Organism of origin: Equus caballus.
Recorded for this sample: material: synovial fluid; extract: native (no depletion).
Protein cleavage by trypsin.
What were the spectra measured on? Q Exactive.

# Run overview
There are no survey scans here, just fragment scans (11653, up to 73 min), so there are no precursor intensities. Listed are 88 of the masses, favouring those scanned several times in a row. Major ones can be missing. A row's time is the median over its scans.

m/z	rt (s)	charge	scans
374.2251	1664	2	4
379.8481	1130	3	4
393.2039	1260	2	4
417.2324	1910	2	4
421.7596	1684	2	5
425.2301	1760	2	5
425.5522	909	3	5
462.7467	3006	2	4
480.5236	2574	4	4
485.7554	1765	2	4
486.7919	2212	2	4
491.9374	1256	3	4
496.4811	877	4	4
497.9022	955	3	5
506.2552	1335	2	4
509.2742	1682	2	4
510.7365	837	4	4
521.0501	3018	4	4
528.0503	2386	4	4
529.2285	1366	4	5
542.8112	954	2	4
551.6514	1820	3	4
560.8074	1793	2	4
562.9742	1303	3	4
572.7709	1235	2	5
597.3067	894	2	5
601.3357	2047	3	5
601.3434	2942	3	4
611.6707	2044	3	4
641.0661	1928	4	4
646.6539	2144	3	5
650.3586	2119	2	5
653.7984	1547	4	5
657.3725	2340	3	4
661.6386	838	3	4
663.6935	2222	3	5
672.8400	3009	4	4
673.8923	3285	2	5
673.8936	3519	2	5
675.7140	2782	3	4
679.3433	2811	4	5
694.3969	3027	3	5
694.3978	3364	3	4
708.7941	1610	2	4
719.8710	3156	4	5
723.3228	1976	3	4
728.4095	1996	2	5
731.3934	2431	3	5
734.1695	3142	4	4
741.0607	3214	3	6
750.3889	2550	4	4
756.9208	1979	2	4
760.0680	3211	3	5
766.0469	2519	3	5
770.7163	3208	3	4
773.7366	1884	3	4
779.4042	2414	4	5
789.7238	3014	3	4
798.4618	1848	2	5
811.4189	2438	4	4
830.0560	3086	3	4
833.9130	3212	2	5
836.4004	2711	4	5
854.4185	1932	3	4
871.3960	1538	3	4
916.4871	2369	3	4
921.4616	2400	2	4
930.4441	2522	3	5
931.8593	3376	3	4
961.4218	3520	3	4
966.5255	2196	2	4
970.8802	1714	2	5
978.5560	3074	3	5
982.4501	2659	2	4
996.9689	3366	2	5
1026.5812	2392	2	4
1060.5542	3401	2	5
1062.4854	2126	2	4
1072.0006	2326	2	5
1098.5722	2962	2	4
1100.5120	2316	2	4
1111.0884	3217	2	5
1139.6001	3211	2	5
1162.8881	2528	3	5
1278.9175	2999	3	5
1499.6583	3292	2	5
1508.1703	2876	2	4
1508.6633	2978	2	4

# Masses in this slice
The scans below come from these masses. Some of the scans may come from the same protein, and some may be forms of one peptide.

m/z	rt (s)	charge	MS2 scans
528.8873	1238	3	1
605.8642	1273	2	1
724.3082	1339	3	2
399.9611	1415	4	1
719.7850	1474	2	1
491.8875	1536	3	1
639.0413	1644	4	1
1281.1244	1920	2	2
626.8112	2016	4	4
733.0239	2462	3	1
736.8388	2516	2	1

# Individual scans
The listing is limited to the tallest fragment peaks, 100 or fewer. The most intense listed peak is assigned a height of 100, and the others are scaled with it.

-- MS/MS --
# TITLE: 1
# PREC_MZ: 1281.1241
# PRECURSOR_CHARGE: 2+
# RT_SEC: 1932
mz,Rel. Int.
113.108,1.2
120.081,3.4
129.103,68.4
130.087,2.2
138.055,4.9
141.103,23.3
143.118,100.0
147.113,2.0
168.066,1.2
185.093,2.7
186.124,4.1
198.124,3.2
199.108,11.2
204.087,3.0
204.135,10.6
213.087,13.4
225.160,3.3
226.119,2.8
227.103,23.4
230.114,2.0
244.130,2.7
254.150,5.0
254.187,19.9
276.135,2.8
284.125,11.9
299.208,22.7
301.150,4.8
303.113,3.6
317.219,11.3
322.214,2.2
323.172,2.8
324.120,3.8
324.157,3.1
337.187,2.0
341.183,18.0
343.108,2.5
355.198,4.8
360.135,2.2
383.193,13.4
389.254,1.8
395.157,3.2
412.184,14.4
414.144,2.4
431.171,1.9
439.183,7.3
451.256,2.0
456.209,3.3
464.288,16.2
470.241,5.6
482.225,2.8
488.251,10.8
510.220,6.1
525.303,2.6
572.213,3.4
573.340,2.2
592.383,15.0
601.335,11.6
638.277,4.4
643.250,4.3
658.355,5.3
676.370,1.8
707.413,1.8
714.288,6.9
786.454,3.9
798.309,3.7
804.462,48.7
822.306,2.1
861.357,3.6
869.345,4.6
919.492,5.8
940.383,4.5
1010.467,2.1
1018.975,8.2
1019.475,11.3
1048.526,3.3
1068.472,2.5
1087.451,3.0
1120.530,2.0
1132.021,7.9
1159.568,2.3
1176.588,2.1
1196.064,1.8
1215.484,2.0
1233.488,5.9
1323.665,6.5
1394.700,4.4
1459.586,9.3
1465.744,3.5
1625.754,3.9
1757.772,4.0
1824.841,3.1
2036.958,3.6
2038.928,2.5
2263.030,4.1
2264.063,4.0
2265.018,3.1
Peptide: (cam)-LKPEPDAQC(cam)AAFQEDPDKFLGK (possible); LK(cam)PEPDAQC(cam)AAFQEDPDKFLGK (unlikely)
Ion assignments for the leading candidate: imm(F) = 120.081 | y1-H2O = 129.103 | y1-NH3 = 130.087 | a1 = 143.118 | y1 = 147.113 | PD-CO internal = 185.093 | y2-H2O = 186.124 | PE-CO internal = 199.108 | y2 = 204.135 | PD internal = 213.087 | PE internal = 227.103 | DK internal = 244.130 | FQ internal = 276.135 | PDA internal = 284.125 | b2 = 299.208 | C(cam)AA internal = 303.113 | y3 = 317.219 | PEP internal = 324.157 | KPE-H2O internal = 337.187 | PDK internal = 341.183 | KPE internal = 355.198 | AQC(cam) internal = 360.135 | KFL internal = 389.254 | PDAQ internal = 412.184 | AQC(cam)A internal = 431.171 | PEPD internal = 439.183 | DPDK internal = 456.209 | y4 = 464.288 | PDKF internal = 488.251 | PEPDA internal = 510.220 | b4 = 525.303 | PDAQC(cam) internal = 572.213 | y5 = 592.383 | PDKFL internal = 601.335 | PEPDAQ internal = 638.277 | PDAQC(cam)A internal = 643.250 | PDKFLG internal = 658.355 | y6 = 707.413 | y7-H2O = 786.454 | y7 = 804.462 | y8 = 919.492 | y18-NH3++ = 1010.467 | y18++ = 1018.975 | y18++ iso1 = 1019.475 | y9 = 1048.526 | y20++ = 1132.021 | y10-NH3 = 1159.568 | y10 = 1176.588 | y21++ = 1196.064 | y11 = 1323.665 | y12 = 1394.700 | y13 = 1465.744 | y14 = 1625.754 | b15 = 1757.772 | y16 = 1824.841 | y18 = 2036.958 | y20 = 2263.030

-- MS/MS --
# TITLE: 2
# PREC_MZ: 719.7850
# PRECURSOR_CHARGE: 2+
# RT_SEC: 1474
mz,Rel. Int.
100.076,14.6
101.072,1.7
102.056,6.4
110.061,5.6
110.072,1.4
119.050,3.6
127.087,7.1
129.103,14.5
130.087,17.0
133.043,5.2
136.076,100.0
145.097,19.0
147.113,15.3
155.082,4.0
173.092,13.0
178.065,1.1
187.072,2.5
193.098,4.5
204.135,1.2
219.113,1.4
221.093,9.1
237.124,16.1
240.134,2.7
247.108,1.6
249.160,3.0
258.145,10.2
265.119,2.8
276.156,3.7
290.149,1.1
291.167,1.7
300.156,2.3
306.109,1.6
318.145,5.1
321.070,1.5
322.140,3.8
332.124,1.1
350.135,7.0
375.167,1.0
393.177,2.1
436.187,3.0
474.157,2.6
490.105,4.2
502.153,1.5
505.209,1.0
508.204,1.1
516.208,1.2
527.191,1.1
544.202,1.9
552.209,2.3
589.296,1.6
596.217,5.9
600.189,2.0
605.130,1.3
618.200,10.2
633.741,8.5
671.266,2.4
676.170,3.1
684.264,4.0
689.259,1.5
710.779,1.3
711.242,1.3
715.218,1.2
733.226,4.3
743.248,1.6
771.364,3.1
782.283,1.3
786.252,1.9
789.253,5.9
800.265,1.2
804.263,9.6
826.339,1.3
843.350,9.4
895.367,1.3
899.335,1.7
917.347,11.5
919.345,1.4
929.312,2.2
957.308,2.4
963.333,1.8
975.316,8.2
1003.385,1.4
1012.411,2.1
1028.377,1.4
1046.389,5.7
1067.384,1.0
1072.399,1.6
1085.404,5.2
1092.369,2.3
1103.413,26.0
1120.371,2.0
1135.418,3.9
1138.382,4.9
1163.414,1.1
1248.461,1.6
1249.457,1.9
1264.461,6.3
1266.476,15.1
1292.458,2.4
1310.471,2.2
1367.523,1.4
Peptide: ATYGELADC(cam)C(cam)EK + a sodium ion in place of a proton (+21.982 Da) (site open) (probable)
Ion assignments: imm(E) = 102.056 | y1-H2O = 129.103 | y1-NH3 = 130.087 | imm(C(cam)) = 133.043 | imm(Y) = 136.076 | a2 = 145.097 | y1 = 147.113 | b2-H2O = 155.082 | b2 = 173.092 | AD internal = 187.072 | YG-CO internal = 193.098 | YG internal = 221.093 | TY-CO internal = 237.124 | TY-H2O internal = 247.108 | y2-H2O = 258.145 | TY internal = 265.119 | y2 = 276.156 | LAD internal = 300.156 | b3-H2O = 318.145 | C(cam)C(cam) internal = 321.070 | TYG internal = 322.140 | b4-H2O = 375.167 | b4 = 393.177 | y3 = 436.187 | a5 = 516.208 | b5 = 544.202 | y9++ = 552.209 | y4 = 596.217 | y10++ = 633.741 | y11++ = 684.264 | parent-H2O++ = 710.779 | y5 = 711.242 | y6 = 782.283 | b8 = 843.350 | y7 = 895.367 | b9 = 1003.385 | y8-H2O = 1028.377 | y8 = 1046.389 | y9-H2O = 1085.404 | y9 = 1103.413 | a10 = 1135.418 | b10 = 1163.414 | y10-H2O = 1248.461 | y10-NH3 = 1249.457 | a11 = 1264.461 | y10 = 1266.476 | b11 = 1292.458 | y11 = 1367.523

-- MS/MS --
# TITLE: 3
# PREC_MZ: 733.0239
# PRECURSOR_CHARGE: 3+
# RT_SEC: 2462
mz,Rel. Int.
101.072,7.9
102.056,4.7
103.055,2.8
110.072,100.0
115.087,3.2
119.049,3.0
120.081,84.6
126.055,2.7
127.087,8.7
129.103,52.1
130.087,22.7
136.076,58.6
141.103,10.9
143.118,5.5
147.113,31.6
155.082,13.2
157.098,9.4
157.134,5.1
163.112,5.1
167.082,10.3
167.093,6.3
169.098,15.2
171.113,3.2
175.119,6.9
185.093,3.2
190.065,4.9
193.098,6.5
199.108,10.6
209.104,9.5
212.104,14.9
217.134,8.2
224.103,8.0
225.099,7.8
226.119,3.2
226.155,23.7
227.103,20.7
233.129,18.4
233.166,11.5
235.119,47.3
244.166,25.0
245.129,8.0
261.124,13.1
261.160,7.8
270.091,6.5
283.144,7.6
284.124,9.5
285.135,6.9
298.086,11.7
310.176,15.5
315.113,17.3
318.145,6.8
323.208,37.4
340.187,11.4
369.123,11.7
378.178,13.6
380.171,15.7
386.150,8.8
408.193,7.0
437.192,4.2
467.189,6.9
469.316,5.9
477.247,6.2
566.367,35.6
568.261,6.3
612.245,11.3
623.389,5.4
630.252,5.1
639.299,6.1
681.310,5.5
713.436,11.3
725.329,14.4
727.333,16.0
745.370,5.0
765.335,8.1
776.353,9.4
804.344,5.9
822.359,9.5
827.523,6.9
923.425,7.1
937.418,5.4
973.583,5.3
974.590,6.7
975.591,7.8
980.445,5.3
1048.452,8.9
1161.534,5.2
Peptide: HPYFYGPE(cam)LLFHAEEYK (possible); (cam)-HPYFYGPELLFHAEEYK (unlikely); H(cam)PYFYGPELLFHAEEYK (unlikely)
Ion assignments for the leading candidate: imm(E) = 102.056 | imm(H) = 110.072 | imm(F) = 120.081 | y1-H2O = 129.103 | y1-NH3 = 130.087 | imm(Y) = 136.076 | y1 = 147.113 | b2 = 235.119 | y2 = 310.176 | YGP internal = 318.145 | b3-H2O = 380.171 | PYF internal = 408.193 | HAEE internal = 467.189 | y4 = 568.261 | y5 = 639.299 | PYFYGP internal = 725.329 | y12++ = 745.370 | b6 = 765.335 | y6 = 776.353 | y7 = 923.425 | b8 = 1048.452 | b9 = 1161.534

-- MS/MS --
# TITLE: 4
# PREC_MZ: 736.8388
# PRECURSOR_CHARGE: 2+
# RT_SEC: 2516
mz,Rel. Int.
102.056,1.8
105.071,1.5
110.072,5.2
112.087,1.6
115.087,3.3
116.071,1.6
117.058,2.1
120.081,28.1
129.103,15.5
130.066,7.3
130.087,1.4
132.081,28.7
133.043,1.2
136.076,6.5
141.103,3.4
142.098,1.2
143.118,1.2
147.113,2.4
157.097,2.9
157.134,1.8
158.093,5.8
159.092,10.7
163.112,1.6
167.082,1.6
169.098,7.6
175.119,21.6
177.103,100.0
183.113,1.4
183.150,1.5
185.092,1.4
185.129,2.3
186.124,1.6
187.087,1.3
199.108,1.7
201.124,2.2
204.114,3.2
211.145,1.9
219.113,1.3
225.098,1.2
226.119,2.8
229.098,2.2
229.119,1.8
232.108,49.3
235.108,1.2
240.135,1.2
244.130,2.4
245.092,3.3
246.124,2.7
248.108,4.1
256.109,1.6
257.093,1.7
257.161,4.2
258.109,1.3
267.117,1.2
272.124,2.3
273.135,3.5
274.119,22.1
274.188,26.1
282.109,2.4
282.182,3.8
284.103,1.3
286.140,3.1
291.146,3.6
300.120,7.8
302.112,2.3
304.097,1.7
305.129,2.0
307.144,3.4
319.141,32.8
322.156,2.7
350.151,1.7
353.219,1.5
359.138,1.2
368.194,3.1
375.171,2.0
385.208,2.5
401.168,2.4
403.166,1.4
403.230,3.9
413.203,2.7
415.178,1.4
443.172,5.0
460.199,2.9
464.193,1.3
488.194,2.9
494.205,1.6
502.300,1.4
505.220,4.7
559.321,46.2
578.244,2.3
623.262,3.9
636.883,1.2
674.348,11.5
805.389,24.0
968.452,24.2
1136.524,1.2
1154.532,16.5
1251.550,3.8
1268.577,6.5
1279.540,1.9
Peptide: unassigned

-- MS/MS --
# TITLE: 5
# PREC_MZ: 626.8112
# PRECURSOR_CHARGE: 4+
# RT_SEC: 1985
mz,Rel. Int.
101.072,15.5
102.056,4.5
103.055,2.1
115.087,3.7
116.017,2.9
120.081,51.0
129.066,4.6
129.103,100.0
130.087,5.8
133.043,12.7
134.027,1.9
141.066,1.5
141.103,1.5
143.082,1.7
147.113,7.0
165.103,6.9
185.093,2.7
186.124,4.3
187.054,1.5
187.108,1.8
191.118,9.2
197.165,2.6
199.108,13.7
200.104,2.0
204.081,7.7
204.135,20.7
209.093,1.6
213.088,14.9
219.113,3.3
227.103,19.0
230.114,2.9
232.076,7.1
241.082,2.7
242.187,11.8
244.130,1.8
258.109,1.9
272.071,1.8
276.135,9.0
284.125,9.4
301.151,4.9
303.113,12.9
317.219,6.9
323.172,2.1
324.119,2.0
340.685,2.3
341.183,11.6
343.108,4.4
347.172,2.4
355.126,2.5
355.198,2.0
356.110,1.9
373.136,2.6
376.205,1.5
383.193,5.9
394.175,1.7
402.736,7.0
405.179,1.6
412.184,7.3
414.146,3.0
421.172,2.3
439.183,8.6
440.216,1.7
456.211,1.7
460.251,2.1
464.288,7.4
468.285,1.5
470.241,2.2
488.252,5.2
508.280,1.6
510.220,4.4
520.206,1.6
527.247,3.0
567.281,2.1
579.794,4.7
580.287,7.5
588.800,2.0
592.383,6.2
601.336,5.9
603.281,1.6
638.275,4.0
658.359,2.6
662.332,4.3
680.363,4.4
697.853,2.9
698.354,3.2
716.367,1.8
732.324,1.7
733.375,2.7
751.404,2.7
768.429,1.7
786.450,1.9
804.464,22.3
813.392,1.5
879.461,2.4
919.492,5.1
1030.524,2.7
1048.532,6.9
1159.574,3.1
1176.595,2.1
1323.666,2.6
Peptide: LKPEPDAQC(cam)AAFQEDPDKFLGK (confident)
Ion assignments: imm(Q) = 101.072 | imm(E) = 102.056 | imm(F) = 120.081 | y1-H2O = 129.103 | y1-NH3 = 130.087 | imm(C(cam)) = 133.043 | y1 = 147.113 | y2-H2O = 186.124 | y2-NH3 = 187.108 | y2 = 204.135 | b2 = 242.187 | PDA internal = 284.125 | C(cam)AA internal = 303.113 | y3 = 317.219 | b6++ = 340.685 | PDK internal = 341.183 | AFQ internal = 347.172 | QED-H2O internal = 355.126 | KPE internal = 355.198 | QED internal = 373.136 | b7++ = 376.205 | y7++ = 402.736 | FQE internal = 405.179 | PDAQ internal = 412.184 | PEPD internal = 439.183 | DPDK internal = 456.211 | y8++ = 460.251 | y4 = 464.288 | b4 = 468.285 | PDKF internal = 488.252 | PEPDA internal = 510.220 | FQED internal = 520.206 | y10-H2O++ = 579.794 | y10-NH3++ = 580.287 | y10++ = 588.800 | y5 = 592.383 | PDKFL internal = 601.336 | PEPDAQ internal = 638.275 | PDKFLG internal = 658.359 | y11++ = 662.332 | b6 = 680.363 | y12++ = 697.853 | y12++ iso1 = 698.354 | y13++ = 733.375 | b7 = 751.404 | y7-H2O = 786.450 | y7 = 804.464 | y14++ = 813.392 | b8 = 879.461 | y8 = 919.492 | y9-H2O = 1030.524 | y9 = 1048.532 | y10-NH3 = 1159.574 | y10 = 1176.595 | y11 = 1323.666

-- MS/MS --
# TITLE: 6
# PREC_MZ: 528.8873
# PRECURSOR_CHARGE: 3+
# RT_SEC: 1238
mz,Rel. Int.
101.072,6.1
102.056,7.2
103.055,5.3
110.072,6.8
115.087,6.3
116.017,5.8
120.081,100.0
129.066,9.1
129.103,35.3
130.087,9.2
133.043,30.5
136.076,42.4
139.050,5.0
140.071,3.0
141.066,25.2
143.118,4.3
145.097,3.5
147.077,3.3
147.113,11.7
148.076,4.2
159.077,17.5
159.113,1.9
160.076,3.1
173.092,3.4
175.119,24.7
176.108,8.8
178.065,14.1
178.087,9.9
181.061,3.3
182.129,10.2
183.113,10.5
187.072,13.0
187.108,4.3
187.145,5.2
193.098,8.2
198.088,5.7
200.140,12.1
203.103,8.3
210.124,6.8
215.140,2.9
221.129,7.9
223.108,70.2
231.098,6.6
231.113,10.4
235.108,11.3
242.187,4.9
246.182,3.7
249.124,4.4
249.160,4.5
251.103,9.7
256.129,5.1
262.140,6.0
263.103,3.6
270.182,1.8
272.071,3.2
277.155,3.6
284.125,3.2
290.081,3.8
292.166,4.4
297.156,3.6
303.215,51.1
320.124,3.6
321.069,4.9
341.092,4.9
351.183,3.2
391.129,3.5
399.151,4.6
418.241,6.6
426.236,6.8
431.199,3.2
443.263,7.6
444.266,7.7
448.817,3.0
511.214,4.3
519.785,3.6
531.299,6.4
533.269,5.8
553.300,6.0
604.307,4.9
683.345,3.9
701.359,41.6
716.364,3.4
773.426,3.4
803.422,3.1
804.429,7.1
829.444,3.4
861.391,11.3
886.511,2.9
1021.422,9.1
Peptide: no confident match

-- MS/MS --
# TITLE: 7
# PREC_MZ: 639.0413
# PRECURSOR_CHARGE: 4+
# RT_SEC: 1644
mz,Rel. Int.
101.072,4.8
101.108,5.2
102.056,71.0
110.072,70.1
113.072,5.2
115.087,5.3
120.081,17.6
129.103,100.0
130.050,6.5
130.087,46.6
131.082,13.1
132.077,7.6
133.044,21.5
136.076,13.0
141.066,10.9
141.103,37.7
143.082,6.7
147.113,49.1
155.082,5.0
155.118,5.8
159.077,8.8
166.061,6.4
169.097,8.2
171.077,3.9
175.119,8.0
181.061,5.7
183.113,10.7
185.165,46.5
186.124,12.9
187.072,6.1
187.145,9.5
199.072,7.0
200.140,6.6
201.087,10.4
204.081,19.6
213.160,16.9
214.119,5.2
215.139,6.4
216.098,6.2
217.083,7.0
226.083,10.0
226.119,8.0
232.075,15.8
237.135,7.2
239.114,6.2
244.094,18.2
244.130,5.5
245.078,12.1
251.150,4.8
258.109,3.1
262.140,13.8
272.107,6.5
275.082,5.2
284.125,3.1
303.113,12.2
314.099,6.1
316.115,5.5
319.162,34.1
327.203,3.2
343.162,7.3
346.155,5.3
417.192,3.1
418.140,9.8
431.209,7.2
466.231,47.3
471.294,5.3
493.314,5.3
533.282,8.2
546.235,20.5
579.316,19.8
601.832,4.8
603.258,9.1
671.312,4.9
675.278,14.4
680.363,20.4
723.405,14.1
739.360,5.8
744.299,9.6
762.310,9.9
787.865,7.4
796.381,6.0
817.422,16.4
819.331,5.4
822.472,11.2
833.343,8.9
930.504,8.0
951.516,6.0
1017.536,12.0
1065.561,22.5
Peptide: KC(cam)AADESAENC(cam)DK(cam)SLHTLFGDK (probable)
Ion assignments: a1 = 101.108 | imm(E) = 102.056 | imm(H) = 110.072 | imm(F) = 120.081 | y1-H2O = 129.103 | y1-NH3 = 130.087 | imm(C(cam)) = 133.044 | y1 = 147.113 | y2-H2O = 244.130 | AAD internal = 258.109 | y2 = 262.140 | b2-NH3 = 272.107 | C(cam)AA internal = 303.113 | ADE internal = 316.115 | y3 = 319.162 | C(cam)AAD internal = 418.140 | b4 = 431.209 | y4 = 466.231 | b5 = 546.235 | y5 = 579.316 | y10++ = 601.832 | b6 = 675.278 | y6 = 680.363 | y12++ = 739.360 | b7-H2O = 744.299 | b7 = 762.310 | y13-NH3++ = 787.865 | y13++ = 796.381 | y7 = 817.422 | b8 = 833.343 | y8 = 930.504 | y9 = 1017.536

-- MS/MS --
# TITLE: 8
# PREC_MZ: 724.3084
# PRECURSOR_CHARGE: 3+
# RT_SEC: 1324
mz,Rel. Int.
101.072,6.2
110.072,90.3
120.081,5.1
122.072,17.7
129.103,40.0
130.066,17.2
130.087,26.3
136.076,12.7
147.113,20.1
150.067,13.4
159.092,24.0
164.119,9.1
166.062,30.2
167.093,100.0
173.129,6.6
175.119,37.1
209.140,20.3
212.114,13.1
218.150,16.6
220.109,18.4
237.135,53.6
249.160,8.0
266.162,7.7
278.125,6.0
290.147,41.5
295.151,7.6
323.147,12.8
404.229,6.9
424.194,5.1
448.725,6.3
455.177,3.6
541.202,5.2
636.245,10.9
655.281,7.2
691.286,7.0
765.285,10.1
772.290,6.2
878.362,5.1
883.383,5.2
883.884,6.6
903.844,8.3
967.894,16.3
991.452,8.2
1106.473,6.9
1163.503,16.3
Peptide: VHKEC(cam)C(cam)H(cam)GDLLEC(cam)ADDR (possible); VHKE(cam)C(cam)C(cam)HGDLLEC(cam)ADDR (unlikely)
Ion assignments for the leading candidate: imm(H) = 110.072 | y1 = 175.119 | a2 = 209.140 | b2 = 237.135 | HK internal = 266.162 | y2 = 290.147 | y5 = 636.245 | y16+++ = 691.286 | y6 = 765.285 | y7 = 878.362 | b14++ = 883.884 | y14++ = 903.844 | y15++ = 967.894 | y8 = 991.452 | y9 = 1106.473 | y10 = 1163.503

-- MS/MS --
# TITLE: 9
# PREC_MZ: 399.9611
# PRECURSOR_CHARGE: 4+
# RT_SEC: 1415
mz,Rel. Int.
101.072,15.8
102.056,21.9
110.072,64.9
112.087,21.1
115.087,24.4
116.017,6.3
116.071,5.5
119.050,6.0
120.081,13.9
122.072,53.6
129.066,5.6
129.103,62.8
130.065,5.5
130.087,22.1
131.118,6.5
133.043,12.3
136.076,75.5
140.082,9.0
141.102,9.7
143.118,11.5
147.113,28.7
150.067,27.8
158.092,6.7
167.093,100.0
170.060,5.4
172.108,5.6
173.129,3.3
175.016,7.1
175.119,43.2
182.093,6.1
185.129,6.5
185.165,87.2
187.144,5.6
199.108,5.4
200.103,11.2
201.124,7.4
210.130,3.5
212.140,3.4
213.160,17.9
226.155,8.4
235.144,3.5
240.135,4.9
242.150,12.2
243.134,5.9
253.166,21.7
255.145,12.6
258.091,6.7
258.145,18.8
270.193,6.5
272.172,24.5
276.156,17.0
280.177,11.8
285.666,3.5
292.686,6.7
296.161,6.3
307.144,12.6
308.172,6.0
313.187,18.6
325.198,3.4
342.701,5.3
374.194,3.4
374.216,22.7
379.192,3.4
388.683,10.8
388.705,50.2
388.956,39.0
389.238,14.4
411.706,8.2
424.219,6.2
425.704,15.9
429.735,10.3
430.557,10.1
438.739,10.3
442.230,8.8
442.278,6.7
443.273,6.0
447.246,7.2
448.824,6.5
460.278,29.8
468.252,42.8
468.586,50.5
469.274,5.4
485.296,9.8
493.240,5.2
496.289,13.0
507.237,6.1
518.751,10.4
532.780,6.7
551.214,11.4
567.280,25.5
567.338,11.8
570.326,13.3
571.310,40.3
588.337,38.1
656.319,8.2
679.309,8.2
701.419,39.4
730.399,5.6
Peptide: H(cam)LRPC(cam)EYVGRPR (likely); (cam)-HLRPC(cam)EYVGRPR (unlikely)
Ion assignments for the leading candidate: imm(E) = 102.056 | imm(H) = 110.072 | imm(R-NH3) = 112.087 | imm(C(cam)) = 133.043 | imm(Y) = 136.076 | y1-NH3 = 158.092 | a1 = 167.093 | y1 = 175.119 | y2-NH3 = 255.145 | y2 = 272.172 | a2 = 280.177 | y5++ = 292.686 | b2 = 308.172 | y6++ = 374.216 | b6++ = 425.704 | y7-H2O++ = 429.735 | y10+++ = 430.557 | y7++ = 438.739 | b3-NH3 = 447.246 | y11+++ = 468.252 | y11+++ iso1 = 468.586 | y4 = 485.296 | b7++ = 507.237 | y8++ = 518.751 | y9++ = 567.280 | y5-NH3 = 567.338 | y6-NH3 = 730.399

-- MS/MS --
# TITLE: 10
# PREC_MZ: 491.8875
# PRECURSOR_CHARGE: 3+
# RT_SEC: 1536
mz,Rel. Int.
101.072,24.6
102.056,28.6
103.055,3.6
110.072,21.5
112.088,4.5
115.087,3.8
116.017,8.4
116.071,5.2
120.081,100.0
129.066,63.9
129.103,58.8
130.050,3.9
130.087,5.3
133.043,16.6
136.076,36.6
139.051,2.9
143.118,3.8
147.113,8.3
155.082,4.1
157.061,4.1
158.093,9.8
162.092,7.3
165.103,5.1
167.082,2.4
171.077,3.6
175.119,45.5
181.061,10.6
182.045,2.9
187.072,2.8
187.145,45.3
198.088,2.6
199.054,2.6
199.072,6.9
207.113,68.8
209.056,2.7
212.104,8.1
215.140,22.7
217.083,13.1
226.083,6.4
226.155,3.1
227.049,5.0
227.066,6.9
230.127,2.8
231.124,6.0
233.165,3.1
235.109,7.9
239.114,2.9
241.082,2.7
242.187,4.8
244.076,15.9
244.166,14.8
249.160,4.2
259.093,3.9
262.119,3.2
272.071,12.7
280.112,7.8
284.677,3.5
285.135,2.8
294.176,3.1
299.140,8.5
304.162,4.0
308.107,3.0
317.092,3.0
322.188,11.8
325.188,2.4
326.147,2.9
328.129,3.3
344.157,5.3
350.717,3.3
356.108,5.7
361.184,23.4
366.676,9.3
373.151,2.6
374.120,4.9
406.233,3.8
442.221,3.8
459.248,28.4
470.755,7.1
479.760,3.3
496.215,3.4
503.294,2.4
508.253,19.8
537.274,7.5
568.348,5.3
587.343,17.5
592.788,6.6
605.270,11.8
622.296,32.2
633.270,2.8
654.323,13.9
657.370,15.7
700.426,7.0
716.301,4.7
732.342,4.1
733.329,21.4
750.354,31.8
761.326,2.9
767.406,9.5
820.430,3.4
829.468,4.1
Peptide: (pyro)-QC(cam)EDEELKHFR (confident)
Ion assignments: imm(Q) = 101.072 | imm(E) = 102.056 | imm(H) = 110.072 | imm(R-NH3) = 112.088 | imm(F) = 120.081 | imm(C(cam)) = 133.043 | y1-NH3 = 158.093 | y1 = 175.119 | y3++ = 230.127 | a2 = 244.076 | b2 = 272.071 | y4++ = 294.176 | y2 = 322.188 | y5++ = 350.717 | EDE-H2O internal = 356.108 | EDE internal = 374.120 | y6-H2O++ = 406.233 | y3-NH3 = 442.221 | y3 = 459.248 | y7-H2O++ = 470.755 | y7++ = 479.760 | y8++ = 537.274 | y4 = 587.343 | y9-H2O++ = 592.788 | y5 = 700.426 | y6 = 829.468
Probable second peptide in the scan: LKC(cam)SSFQNFGER/3 at m/z 491.57, with b2 = 242.187 | y2 = 304.162 | y3 = 361.184 | y4 = 508.253 | y5 = 622.296 | y6 = 750.354

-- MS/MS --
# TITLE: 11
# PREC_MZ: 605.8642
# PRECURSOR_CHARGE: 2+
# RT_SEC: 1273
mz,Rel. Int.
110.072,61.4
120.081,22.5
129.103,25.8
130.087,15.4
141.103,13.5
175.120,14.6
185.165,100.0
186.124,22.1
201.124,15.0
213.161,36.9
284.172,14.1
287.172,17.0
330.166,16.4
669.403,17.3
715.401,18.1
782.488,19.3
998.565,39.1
Peptide: IVTDLTK(cam)VHK (unlikely); LVTDLTK(cam)VHK (unlikely)
Ion assignments for the leading candidate: imm(H) = 110.072 | y1-H2O = 129.103 | y1-NH3 = 130.087 | a2 = 185.165 | VT internal = 201.124 | b2 = 213.161 | y2 = 284.172 | TK(cam) internal = 287.172 | TDL internal = 330.166 | y5 = 669.403 | y6 = 782.488 | y8 = 998.565

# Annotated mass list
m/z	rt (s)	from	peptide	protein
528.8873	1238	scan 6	no label	-
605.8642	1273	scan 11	IVTDLTK(cam)VHK (only a guess)	ALB, if the peptide is right
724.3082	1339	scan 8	VHKEC(cam)C(cam)H(cam)GDLLEC(cam)ADDR (uncertain)	ALB, if the peptide is right
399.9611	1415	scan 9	H(cam)LRPC(cam)EYVGRPR (site uncertain)	KNG1
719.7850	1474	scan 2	ATYGELADC(cam)C(cam)EK with a sodium ion in place of a proton (+21.982 Da); the site is not settled	ALB
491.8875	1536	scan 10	(pyro)-QC(cam)EDEELKHFR	Complement component C7 (A0A9L0TLN0)
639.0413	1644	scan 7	KC(cam)AADESAENC(cam)DK(cam)SLHTLFGDK	ALB
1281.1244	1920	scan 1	(cam)-LKPEPDAQC(cam)AAFQEDPDKFLGK (uncertain)	ALB, if the peptide is right
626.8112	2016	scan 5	LKPEPDAQC(cam)AAFQEDPDKFLGK	ALB
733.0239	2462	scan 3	HPYFYGPE(cam)LLFHAEEYK (only a guess)	ALB, if the peptide is right
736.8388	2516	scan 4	no label	-

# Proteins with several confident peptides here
- Scans 2, 5 and 7: 3 peptides of Albumin (ALB, P35747). These scans cover residues 76-97, 106-117 and 139-160 of its 607 residues. Scans 1, 3, 8 and 11 may belong here too.